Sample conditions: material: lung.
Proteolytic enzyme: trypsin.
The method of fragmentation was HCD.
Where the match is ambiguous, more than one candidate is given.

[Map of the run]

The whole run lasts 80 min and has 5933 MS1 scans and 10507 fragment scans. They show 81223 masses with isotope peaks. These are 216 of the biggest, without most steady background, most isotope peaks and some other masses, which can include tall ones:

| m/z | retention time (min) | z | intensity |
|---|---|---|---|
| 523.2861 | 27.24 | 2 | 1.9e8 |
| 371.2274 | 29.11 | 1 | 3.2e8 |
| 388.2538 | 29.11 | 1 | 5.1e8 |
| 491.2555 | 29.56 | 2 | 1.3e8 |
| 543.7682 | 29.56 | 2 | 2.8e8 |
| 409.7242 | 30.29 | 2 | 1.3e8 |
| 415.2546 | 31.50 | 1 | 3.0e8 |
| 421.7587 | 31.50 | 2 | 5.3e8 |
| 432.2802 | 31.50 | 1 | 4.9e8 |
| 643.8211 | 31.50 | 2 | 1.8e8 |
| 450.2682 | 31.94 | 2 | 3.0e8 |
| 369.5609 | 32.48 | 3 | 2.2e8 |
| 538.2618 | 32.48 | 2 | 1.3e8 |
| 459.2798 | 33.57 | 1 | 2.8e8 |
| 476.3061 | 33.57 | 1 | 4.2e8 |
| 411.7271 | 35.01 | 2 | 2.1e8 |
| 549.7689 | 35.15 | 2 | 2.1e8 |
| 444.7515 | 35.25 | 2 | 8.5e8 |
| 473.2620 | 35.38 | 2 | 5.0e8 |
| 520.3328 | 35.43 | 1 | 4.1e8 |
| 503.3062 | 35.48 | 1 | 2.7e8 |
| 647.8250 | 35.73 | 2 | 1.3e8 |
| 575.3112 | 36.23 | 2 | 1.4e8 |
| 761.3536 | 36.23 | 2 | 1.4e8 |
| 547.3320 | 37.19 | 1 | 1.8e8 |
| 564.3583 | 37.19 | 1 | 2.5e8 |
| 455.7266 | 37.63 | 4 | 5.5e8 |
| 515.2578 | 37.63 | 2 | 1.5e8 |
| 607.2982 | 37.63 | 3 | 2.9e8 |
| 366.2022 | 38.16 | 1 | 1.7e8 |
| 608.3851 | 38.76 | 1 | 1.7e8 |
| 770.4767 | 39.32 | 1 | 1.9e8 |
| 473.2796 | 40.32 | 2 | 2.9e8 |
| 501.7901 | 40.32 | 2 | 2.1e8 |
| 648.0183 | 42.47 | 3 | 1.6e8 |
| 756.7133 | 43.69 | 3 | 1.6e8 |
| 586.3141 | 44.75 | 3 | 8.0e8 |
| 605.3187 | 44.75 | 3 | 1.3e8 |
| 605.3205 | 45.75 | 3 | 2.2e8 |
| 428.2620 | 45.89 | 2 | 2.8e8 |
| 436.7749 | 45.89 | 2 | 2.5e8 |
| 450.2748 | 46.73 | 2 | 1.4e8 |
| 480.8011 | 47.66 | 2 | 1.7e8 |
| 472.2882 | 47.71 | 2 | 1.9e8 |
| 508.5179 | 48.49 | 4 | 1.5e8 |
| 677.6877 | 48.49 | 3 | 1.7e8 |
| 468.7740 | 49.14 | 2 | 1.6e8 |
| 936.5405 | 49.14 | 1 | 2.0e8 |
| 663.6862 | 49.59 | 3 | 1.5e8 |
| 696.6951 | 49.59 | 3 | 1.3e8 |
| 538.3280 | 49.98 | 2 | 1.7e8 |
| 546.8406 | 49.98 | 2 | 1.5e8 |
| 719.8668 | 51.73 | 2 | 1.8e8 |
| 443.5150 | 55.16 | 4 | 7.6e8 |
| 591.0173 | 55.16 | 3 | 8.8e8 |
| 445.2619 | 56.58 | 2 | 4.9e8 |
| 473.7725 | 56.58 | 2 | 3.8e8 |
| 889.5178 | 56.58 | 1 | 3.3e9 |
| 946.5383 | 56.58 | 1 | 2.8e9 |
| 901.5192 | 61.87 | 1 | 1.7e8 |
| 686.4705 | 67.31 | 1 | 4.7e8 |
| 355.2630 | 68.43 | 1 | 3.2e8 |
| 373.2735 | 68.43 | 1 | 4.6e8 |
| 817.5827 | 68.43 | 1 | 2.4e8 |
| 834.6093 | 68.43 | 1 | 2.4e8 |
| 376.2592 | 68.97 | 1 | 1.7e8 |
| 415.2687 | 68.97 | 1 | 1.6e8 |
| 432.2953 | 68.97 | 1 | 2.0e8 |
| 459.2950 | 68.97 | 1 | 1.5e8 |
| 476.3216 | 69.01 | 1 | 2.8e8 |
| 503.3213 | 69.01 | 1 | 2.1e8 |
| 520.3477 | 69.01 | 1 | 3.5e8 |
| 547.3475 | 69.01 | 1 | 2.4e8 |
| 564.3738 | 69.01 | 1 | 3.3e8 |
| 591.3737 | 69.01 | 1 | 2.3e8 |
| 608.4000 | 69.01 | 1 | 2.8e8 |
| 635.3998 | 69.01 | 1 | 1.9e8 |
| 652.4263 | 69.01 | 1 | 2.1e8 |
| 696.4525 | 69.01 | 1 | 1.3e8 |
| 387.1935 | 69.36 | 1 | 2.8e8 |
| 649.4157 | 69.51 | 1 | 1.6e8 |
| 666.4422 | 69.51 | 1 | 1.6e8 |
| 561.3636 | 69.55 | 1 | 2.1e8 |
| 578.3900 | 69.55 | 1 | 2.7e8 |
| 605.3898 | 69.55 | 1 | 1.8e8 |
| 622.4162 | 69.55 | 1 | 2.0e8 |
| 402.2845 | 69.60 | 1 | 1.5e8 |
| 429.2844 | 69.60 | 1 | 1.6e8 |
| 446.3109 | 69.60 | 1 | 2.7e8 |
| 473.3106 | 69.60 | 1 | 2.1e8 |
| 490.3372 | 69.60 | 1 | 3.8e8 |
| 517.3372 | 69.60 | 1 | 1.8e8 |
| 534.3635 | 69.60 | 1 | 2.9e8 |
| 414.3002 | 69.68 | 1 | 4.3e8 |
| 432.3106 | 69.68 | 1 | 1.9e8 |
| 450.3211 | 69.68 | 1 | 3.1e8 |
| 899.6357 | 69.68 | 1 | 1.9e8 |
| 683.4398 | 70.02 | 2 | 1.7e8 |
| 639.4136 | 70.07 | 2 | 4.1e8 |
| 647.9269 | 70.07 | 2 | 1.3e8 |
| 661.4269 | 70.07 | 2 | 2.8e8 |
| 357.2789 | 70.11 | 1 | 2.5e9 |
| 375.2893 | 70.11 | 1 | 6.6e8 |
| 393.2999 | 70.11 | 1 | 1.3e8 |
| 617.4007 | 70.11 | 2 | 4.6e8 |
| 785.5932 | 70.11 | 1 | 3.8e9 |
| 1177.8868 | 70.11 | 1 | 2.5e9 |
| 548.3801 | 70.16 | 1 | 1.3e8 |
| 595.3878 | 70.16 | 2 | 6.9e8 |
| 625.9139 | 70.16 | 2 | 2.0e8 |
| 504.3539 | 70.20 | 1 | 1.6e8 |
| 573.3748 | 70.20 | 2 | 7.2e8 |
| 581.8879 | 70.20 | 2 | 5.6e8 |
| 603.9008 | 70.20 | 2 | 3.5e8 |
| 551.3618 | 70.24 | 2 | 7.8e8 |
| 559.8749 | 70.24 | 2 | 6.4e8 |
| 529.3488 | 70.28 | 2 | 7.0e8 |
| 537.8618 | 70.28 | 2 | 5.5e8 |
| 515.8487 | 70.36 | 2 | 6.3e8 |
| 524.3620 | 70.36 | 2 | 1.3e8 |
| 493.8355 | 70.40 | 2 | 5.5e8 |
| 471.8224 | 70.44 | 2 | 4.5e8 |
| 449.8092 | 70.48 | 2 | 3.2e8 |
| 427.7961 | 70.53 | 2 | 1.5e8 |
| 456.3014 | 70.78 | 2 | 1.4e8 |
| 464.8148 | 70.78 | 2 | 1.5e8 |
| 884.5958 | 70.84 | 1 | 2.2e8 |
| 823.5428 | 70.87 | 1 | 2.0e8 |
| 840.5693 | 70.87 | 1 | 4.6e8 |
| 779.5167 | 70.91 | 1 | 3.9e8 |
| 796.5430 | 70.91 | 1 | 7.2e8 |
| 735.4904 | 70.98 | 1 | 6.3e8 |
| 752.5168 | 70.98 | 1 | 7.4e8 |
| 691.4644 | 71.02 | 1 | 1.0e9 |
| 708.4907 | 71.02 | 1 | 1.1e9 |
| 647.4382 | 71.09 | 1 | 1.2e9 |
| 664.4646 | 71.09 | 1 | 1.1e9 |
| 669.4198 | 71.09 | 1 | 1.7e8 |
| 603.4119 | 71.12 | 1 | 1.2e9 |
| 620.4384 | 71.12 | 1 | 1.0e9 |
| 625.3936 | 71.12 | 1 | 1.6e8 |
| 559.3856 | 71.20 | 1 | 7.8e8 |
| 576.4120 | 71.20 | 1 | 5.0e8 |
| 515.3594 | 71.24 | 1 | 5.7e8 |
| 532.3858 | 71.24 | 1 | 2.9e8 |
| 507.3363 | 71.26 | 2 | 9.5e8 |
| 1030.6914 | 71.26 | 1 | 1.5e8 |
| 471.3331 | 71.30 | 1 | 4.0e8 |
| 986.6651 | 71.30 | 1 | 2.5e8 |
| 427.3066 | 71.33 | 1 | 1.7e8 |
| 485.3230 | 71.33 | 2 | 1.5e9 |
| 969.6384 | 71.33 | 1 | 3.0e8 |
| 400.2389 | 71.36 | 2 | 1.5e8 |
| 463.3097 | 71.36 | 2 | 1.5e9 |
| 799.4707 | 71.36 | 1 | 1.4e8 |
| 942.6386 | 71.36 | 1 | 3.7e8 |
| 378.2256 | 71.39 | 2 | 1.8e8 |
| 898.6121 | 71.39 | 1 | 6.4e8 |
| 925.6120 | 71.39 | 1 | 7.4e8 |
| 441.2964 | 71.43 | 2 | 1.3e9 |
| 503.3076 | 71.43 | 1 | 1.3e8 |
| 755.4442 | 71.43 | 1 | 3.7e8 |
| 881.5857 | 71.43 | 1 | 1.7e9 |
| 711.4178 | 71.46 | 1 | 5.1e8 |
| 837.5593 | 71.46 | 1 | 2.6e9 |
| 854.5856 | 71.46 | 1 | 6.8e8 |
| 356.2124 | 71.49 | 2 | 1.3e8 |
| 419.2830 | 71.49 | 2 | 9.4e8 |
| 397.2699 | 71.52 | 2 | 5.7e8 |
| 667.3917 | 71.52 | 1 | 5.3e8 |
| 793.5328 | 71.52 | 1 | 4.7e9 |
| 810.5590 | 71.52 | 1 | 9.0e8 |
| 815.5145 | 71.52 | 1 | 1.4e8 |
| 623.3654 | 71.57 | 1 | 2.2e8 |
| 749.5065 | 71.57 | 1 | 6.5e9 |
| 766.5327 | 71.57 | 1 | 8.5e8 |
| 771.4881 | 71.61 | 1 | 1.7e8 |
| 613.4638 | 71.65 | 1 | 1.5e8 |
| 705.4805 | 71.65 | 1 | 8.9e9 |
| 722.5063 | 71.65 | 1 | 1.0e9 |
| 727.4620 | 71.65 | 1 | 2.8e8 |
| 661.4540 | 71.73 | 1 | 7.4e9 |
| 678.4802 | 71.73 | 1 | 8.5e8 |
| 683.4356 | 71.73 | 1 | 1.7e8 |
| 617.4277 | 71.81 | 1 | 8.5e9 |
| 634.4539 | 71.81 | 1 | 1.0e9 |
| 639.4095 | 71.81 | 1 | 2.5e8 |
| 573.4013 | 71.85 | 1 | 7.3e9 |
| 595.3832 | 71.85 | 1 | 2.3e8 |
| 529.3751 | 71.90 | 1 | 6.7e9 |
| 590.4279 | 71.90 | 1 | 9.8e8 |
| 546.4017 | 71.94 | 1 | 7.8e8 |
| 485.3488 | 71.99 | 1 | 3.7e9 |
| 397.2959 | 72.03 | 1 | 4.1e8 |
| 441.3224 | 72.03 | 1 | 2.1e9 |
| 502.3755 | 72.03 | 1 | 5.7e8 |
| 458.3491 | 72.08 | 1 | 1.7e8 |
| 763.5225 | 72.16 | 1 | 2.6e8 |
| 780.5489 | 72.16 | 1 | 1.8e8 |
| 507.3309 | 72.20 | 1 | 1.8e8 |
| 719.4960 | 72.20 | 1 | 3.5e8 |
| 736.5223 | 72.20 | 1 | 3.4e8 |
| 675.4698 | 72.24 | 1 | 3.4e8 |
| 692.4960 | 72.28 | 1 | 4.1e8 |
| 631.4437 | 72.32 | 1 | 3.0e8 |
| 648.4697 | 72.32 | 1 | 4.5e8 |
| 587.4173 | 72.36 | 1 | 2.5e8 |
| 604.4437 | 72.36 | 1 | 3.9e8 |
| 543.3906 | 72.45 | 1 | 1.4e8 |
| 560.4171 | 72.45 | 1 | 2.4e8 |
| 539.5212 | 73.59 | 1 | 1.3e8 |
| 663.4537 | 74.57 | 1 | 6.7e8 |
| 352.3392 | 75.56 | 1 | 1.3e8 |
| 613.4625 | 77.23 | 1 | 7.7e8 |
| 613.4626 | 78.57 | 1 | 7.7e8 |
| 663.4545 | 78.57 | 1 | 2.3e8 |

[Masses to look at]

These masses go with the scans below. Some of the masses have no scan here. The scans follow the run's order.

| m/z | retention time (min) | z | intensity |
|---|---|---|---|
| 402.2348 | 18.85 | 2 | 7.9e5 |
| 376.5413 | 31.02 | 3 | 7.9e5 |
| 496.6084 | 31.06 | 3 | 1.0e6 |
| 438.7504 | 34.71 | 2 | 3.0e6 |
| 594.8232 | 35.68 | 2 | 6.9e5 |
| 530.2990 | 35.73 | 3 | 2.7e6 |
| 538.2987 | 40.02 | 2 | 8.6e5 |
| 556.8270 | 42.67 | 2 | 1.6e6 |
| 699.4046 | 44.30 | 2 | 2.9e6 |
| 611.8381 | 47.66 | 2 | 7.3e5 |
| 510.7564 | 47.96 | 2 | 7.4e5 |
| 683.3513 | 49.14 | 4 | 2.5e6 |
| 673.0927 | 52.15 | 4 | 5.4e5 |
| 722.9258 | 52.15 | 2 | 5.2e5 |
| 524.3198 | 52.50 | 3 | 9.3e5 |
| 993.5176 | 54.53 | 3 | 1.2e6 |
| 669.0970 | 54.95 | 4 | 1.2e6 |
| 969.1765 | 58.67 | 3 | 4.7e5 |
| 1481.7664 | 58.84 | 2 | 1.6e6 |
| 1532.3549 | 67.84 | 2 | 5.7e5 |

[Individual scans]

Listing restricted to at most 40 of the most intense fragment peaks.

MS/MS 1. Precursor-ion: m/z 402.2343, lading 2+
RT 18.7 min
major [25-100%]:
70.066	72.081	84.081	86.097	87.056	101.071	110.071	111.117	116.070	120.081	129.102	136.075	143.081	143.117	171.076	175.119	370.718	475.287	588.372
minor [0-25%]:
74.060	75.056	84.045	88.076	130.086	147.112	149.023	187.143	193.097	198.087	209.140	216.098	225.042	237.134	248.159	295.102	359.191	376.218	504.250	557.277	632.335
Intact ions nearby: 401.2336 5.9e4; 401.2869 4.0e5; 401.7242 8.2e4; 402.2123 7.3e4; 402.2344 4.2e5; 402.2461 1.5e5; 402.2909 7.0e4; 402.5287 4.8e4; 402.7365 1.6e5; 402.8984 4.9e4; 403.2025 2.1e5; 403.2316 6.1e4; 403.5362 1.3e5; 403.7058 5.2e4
Proposed sequence: [+57.0215]-GTLVQTK (confidence 70%)
Annotated peaks: 72.081: imm(V); 74.060: imm(T); 84.045: imm(Q-NH3); 84.081: imm(K-NH3); 86.097: imm(L/I); 87.056: a1; 101.071: imm(Q); 129.102: y1-H2O; 130.086: y1-NH3; 147.112: y1; 198.087: b2-H2O; 216.098: b2; 248.159: y2; 359.191: y3-NH3; 376.218: y3; 475.287: y4; 588.372: y5

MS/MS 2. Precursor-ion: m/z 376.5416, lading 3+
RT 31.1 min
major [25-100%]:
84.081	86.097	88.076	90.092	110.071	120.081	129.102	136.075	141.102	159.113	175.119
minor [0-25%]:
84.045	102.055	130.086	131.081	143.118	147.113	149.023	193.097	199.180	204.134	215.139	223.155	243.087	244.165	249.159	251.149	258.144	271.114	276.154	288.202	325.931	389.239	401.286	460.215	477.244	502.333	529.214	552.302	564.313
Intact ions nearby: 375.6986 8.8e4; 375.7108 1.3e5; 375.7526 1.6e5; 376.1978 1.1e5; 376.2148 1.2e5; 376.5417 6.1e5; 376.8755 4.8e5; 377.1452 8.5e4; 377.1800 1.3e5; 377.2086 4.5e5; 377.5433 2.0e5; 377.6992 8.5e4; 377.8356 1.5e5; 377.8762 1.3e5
Proposed sequence: no reliable match

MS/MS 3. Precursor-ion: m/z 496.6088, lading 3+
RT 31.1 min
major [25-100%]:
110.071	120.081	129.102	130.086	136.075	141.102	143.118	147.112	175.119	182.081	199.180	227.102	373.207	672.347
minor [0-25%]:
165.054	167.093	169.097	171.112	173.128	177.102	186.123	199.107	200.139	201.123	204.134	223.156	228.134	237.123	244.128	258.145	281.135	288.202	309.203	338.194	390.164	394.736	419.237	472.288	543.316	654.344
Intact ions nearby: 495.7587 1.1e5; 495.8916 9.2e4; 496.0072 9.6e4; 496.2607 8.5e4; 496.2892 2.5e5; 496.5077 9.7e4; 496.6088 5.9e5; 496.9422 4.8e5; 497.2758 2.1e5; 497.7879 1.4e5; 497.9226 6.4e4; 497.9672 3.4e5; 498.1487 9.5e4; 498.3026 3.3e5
Proposed sequence: [+57.0215]-KKPEYLEGLPEK (confidence 35%)
Annotated peaks: 129.102: y1-H2O; 130.086: y1-NH3; 136.075: imm(Y); 147.112: y1; 186.123: b1; 258.145: y2-H2O; 373.207: y3; 390.164: int PEY; 543.316: y5; 654.344: y6-H2O

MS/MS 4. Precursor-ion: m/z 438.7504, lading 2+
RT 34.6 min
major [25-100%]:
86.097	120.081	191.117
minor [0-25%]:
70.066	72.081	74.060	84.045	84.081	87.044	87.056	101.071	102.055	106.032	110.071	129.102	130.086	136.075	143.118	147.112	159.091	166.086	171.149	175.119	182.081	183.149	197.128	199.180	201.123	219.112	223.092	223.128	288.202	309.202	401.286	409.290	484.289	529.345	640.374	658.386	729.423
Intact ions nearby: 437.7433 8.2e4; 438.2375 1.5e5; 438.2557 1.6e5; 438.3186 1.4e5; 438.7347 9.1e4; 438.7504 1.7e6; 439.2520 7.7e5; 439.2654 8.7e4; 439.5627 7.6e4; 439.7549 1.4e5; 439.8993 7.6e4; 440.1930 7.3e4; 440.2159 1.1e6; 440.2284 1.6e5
Proposed sequence: FAEQLIR (confidence 95%)
Annotated peaks: 84.045: imm(E-H2O); 86.097: imm(L/I); 101.071: imm(Q); 102.055: imm(E); 120.081: imm(F); 175.119: y1; 191.117: a2; 219.112: b2; 288.202: y2; 401.286: y3; 529.345: y4; 640.374: y5-H2O; 658.386: y5; 729.423: y6

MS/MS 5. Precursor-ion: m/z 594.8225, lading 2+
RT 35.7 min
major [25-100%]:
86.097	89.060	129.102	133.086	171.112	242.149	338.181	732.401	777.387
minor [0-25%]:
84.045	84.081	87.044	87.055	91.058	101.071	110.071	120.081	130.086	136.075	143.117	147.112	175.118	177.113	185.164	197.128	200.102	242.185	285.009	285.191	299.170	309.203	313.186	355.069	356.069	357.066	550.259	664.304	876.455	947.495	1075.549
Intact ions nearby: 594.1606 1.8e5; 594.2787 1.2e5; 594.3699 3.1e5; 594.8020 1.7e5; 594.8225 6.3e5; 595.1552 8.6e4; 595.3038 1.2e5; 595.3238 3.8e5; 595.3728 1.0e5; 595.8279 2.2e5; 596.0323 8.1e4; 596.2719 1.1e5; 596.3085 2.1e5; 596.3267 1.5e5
Proposed sequence: IGAAVLNPDYR (confidence 99%)
Annotated peaks: 86.097: imm(L/I); 87.055: imm(N); 136.075: imm(Y); 143.117: a2; 171.112: b2; 175.118: y1; 200.102: int GAA; 242.149: b3; 285.191: a4; 299.170: int GAAV; 313.186: b4; 338.181: y2; 550.259: y4; 664.304: y5; 777.387: y6; 876.455: y7; 947.495: y8; 1075.549: y10

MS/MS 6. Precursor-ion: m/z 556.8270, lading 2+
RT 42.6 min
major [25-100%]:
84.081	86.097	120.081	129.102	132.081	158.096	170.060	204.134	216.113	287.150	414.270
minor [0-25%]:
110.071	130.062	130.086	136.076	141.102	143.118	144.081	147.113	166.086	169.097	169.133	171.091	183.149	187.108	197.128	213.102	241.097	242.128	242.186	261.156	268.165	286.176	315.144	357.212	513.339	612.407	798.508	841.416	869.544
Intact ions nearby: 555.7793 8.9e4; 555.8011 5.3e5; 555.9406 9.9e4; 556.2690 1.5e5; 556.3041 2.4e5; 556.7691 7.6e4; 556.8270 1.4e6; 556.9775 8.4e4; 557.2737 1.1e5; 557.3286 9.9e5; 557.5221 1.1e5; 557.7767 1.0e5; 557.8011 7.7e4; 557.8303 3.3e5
Proposed sequence: [+57.0215]-WASVVVPLGK (confidence 90%)
Annotated peaks: 84.081: imm(K-NH3); 86.097: imm(L/I); 129.102: y1-H2O; 130.086: y1-NH3; 147.113: y1; 169.133: int VP-CO; 187.108: y2-NH3; 197.128: int VP; 204.134: y2; 216.113: a1; 268.165: int PLG; 286.176: int SVV; 287.150: a2; 315.144: b2; 357.212: int ASVV; 414.270: y4; 513.339: y5; 612.407: y6; 798.508: y8; 869.544: y9

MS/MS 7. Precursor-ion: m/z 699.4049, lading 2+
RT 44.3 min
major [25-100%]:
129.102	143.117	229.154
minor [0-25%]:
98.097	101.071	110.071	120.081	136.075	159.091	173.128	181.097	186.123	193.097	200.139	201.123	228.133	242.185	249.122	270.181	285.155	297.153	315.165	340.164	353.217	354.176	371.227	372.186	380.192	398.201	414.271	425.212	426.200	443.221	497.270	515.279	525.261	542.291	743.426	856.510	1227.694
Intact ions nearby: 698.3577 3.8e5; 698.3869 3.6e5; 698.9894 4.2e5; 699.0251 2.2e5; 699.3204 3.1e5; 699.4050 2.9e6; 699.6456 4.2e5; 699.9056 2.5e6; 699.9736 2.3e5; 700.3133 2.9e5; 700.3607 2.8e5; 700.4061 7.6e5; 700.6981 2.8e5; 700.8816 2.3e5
Proposed sequence: [+57.0215]-LGGSAVISLEGKPL (confidence 90%)
Annotated peaks: 143.117: a1; 173.128: int IS-CO; 186.123: int GK; 200.139: a2; 201.123: int IS; 228.133: b2; 229.154: y2; 285.155: b3; 297.153: int EGK-H2O; 315.165: int EGK; 354.176: b4-H2O; 371.227: int SAVI; 372.186: b4; 414.271: y4; 425.212: b5-H2O; 443.221: b5; 542.291: b6; 743.426: y7; 856.510: y8; 1227.694: y13

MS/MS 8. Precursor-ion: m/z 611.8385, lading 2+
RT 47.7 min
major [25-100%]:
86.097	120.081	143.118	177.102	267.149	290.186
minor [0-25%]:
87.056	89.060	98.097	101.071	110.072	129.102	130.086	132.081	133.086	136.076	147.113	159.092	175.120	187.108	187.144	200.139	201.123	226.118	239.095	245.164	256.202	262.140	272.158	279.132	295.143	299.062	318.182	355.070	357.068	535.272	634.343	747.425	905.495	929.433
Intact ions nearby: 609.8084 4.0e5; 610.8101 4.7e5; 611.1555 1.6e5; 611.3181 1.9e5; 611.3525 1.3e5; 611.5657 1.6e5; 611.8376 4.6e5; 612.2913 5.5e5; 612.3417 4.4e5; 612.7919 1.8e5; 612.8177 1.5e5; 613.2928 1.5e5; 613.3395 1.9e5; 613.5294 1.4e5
Proposed sequence: [+57.0215]-FLSAIVSSVDK (confidence 70%)
Annotated peaks: 86.097: imm(L/I); 120.081: imm(F); 129.102: y1-H2O; 130.086: y1-NH3; 147.113: y1; 177.102: a1; 187.108: int VS; 201.123: int LS; 262.140: y2; 272.158: int LSA; 290.186: a2; 318.182: b2; 535.272: y5; 634.343: y6; 747.425: y7; 905.495: y9

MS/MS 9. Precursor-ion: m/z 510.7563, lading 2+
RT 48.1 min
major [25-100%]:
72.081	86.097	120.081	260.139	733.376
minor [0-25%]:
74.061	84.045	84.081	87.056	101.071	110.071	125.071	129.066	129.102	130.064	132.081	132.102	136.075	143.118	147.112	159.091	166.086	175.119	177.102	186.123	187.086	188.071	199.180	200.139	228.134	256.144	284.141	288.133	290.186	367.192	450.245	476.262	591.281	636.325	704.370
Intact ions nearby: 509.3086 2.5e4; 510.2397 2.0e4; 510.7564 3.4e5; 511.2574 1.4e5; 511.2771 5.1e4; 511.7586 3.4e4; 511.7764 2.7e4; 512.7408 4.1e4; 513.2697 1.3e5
Proposed sequence: TWPWFQR (confidence 95%)
Annotated peaks: 74.061: a1; 84.045: imm(Q-NH3); 101.071: imm(Q); 120.081: imm(F); 159.091: imm(W); 175.119: y1; 260.139: a2; 288.133: b2; 367.192: y5²⁺; 450.245: y3; 636.325: y4; 733.376: y5

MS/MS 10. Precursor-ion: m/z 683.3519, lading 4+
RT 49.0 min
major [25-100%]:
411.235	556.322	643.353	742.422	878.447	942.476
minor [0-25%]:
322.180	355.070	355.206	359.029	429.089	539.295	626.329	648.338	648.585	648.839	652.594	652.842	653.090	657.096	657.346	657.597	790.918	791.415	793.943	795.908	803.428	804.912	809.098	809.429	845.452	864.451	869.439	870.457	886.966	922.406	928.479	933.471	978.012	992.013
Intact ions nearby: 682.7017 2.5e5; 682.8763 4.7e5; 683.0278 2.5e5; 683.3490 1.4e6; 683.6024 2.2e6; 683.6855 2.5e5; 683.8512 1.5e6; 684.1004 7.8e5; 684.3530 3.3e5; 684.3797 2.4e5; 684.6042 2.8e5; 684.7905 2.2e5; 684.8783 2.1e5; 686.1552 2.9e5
Proposed sequence: EAFDRSFSVNLRSVFQVSQM[+57.0215]VAR (confidence 40%)
Annotated peaks: 795.908: b14-H2O²⁺; 804.912: b14²⁺; 869.439: b15-H2O²⁺; 878.447: b15²⁺; 886.966: y15-H2O²⁺; 922.406: b8-H2O; 933.471: b16-H2O²⁺; 942.476: b16²⁺; 992.013: b17²⁺

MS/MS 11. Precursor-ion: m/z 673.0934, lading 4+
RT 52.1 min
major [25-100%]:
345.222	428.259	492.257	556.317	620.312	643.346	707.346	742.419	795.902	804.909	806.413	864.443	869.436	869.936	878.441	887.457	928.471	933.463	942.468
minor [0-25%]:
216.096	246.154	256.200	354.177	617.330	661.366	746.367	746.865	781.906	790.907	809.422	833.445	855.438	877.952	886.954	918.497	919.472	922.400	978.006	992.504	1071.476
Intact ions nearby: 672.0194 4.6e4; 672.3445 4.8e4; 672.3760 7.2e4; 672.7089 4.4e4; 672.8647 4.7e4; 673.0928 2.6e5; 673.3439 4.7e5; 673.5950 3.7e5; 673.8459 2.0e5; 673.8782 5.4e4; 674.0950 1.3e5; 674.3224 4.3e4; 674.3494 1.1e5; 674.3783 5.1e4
Proposed sequence: EAFDRSFSVNLRSVFQVSQM[+15.9949]VAR (confidence 90%)
Annotated peaks: 216.096: int SQ; 246.154: y2; 345.222: y3; 354.177: y6²⁺; 428.259: y4-CH4SO; 492.257: y4; 556.317: y5-CH4SO; 620.312: y5; 643.346: y6-CH4SO; 707.346: y6; 742.419: y7-CH4SO; 746.367: b13-H2O²⁺; 746.865: b13-NH3²⁺; 795.902: b14-H2O²⁺; 804.909: b14²⁺; 806.413: y7; 869.436: b15-H2O²⁺; 869.936: b15-H2O²⁺ 13C; 878.441: b15²⁺; 922.400: b8-H2O; 933.463: b16-H2O²⁺; 942.468: b16²⁺

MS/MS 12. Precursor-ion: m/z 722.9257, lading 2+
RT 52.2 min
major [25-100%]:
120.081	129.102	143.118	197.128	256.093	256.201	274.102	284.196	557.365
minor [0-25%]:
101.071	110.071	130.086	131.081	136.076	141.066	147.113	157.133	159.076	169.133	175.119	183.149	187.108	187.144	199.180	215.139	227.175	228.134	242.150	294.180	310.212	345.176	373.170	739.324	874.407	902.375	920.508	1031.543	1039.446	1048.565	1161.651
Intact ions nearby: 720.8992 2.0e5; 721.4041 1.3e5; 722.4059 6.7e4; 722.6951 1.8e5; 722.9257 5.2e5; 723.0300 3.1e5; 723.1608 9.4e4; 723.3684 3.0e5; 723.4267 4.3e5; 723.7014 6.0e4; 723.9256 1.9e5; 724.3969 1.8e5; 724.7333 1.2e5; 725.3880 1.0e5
Proposed sequence: [+57.0215]-LLIQSEFPSLLK (confidence 30%)
Annotated peaks: 101.071: imm(Q); 120.081: imm(F); 129.102: y1-H2O; 130.086: y1-NH3; 143.118: a1; 147.113: y1; 199.180: int LI-CO; 227.175: int LI; 242.150: int IQ; 256.201: a2; 284.196: b2; 557.365: y5; 920.508: y8; 1031.543: y9-NH3; 1048.565: y9; 1161.651: y10

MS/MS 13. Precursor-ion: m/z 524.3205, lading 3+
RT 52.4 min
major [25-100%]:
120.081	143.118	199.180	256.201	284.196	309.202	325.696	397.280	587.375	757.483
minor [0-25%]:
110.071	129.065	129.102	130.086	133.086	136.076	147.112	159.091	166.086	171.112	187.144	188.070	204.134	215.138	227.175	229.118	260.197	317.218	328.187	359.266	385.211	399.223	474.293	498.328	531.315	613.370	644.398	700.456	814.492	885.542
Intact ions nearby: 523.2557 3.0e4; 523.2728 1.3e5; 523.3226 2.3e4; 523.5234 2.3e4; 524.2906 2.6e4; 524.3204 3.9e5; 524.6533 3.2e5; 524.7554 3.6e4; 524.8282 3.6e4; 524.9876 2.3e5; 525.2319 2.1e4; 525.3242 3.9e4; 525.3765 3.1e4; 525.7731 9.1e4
Proposed sequence: [+57.0215]-LLLTSTGAGIIDVIK (confidence 90%)
Annotated peaks: 129.065: int GA; 129.102: y1-H2O; 130.086: y1-NH3; 143.118: a1; 147.112: y1; 171.112: b1; 187.144: int LT-CO; 199.180: int LL-CO; 215.138: int LT; 227.175: int LL; 229.118: int ID; 256.201: a2; 260.197: y2; 284.196: b2; 328.187: int IDV; 359.266: y3; 397.280: b3; 399.223: int GIID; 474.293: y4; 498.328: b4; 587.375: y5; 700.456: y6; 757.483: y7; 885.542: y9

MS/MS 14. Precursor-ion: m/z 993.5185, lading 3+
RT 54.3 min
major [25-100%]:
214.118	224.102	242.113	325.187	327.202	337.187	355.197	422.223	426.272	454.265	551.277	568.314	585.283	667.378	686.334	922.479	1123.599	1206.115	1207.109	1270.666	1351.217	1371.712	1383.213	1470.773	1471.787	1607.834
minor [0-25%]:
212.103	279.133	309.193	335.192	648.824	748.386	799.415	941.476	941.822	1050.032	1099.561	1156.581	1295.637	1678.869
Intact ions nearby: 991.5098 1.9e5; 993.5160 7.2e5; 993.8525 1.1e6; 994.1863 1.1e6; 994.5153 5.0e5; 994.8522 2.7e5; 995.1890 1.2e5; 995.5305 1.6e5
Proposed sequence: [+57.0215]-GVPGSIVNVSSM[+15.9949]VAHVTFPNLITYSSTK (confidence 60%)
Annotated peaks: 212.103: int PN; 214.118: b2; 224.102: int PGS-H2O; 242.113: int PGS; 325.187: int PNL; 327.202: int IVN; 335.192: y3; 355.197: int PGSI; 422.223: y4; 426.272: int IVNV; 454.265: int PGSIV; 568.314: b6; 585.283: y5; 667.378: b7; 686.334: y6; 799.415: y7; 922.479: y26³⁺; 1050.032: y19²⁺; 1099.561: y20²⁺; 1123.599: y10; 1156.581: y21²⁺; 1206.115: y22²⁺; 1270.666: y11; 1351.217: y26-CH4SO²⁺; 1383.213: y26²⁺; 1470.773: y13; 1471.787: y13 13C; 1607.834: b16; 1678.869: y15

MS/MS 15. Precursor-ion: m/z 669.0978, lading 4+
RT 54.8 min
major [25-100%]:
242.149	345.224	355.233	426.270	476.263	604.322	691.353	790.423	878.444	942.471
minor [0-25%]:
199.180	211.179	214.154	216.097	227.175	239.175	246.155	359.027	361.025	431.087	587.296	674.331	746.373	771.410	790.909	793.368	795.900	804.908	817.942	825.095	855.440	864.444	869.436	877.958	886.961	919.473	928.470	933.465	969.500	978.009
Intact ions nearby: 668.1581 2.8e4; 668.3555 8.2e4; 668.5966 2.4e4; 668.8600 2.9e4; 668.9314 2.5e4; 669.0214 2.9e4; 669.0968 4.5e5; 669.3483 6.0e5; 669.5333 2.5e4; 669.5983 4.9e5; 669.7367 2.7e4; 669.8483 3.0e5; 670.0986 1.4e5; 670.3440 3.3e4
Against scan 11, the neutral mass is about 15.98 Da lighter. Shared peaks include scan 11's b14²⁺, b15²⁺, b16²⁺, y2 and y3. Shifted by that mass: scan 11's y4 to 476.263, y5 to 604.322, y6 to 691.353, y7 to 790.423.
Proposed sequence: EAFDRSFSVNLRSVFQVSQMVAR (confidence 90%)
Annotated peaks: 216.097: int SQ; 246.155: y2; 345.224: y3; 476.263: y4; 587.296: y5-NH3; 604.322: y5; 674.331: y6-NH3; 691.353: y6; 746.373: b13-H2O²⁺; 790.423: y7; 795.900: b14-H2O²⁺; 804.908: b14²⁺; 817.942: y14²⁺; 825.095: y21³⁺; 869.436: b15-H2O²⁺; 878.444: b15²⁺; 933.465: b16-H2O²⁺; 942.471: b16²⁺

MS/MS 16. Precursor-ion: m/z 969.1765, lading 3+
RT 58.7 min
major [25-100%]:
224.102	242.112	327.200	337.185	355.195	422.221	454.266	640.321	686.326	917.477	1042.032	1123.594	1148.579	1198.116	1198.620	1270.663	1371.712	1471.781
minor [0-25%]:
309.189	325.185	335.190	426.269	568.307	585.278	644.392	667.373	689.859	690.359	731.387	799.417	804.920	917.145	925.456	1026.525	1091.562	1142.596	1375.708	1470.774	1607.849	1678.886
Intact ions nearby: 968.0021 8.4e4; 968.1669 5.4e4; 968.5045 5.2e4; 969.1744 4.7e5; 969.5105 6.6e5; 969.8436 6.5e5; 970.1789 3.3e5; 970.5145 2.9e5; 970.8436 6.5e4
Proposed sequence: GVPGSIVNVSSMVAHVTFPNLITYSSTK (confidence 99%)
Annotated peaks: 224.102: int PGS-H2O; 242.112: int PGS; 325.185: int PNL; 327.200: int IVN; 335.190: y3; 355.195: int PGSI; 422.221: y4; 426.269: int IVNV; 454.266: int PGSIV; 568.307: int PGSIVN; 585.278: y5; 686.326: y6; 799.417: y7; 917.145: y26³⁺; 917.477: y26³⁺ 13C; 1042.032: y19²⁺; 1091.562: y20²⁺; 1123.594: y10; 1148.579: y21²⁺; 1198.116: y22²⁺; 1198.620: y22²⁺ 13C; 1270.663: y11; 1371.712: y12; 1470.774: y13; 1471.781: y13 13C; 1607.849: y14; 1678.886: y15

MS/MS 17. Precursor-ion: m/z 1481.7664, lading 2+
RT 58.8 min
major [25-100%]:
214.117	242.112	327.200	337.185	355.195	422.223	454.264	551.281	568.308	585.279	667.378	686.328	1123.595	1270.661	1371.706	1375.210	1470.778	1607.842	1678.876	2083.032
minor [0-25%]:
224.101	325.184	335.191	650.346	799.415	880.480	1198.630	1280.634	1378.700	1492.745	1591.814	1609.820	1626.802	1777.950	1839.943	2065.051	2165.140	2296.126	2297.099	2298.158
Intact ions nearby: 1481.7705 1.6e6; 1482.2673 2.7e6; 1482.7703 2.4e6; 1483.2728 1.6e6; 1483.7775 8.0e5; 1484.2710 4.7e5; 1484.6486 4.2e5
Proposed sequence: unassigned

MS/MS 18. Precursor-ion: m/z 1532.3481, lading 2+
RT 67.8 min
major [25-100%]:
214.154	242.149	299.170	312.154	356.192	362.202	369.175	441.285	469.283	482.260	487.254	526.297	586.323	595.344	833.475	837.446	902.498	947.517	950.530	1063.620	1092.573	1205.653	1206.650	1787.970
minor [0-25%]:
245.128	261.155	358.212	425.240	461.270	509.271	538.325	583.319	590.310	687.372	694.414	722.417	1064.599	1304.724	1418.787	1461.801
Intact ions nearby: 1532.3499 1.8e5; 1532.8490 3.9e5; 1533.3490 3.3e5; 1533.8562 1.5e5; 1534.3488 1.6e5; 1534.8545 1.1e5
Proposed sequence: IQVRLGEHNINVLEGNEQFVNSAKIIK via the M+1 peak (confidence 30%)
Annotated peaks: 214.154: a2; 242.149: b2

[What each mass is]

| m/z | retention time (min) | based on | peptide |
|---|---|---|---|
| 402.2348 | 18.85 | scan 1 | [+57.0215]-GTLVQTK (uncertain) |
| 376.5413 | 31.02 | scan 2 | unknown |
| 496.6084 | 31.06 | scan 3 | [+57.0215]-KKPEYLEGLPEK (only a guess) |
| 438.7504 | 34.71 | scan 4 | FAEQLIR |
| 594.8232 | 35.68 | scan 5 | IGAAVLNPDYR |
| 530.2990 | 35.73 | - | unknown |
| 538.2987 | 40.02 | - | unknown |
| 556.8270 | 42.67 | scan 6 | [+57.0215]-WASVVVPLGK |
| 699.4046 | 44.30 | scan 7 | [+57.0215]-LGGSAVISLEGKPL |
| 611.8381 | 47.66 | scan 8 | [+57.0215]-FLSAIVSSVDK (uncertain) |
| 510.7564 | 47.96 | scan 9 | TWPWFQR |
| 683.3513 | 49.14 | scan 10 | EAFDRSFSVNLRSVFQVSQM[+57.0215]VAR (only a guess) |
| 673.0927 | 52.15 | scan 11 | EAFDRSFSVNLRSVFQVSQM[+15.9949]VAR |
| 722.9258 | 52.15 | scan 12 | [+57.0215]-LLIQSEFPSLLK (only a guess) |
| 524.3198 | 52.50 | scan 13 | [+57.0215]-LLLTSTGAGIIDVIK |
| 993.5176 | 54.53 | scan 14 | [+57.0215]-GVPGSIVNVSSM[+15.9949]VAHVTFPNLITYSSTK (uncertain) |
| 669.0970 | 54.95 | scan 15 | EAFDRSFSVNLRSVFQVSQMVAR |
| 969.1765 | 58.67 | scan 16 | GVPGSIVNVSSMVAHVTFPNLITYSSTK |
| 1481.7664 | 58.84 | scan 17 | unknown |
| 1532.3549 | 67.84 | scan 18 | IQVRLGEHNINVLEGNEQFVNSAKIIK via the M+1 peak (only a guess) |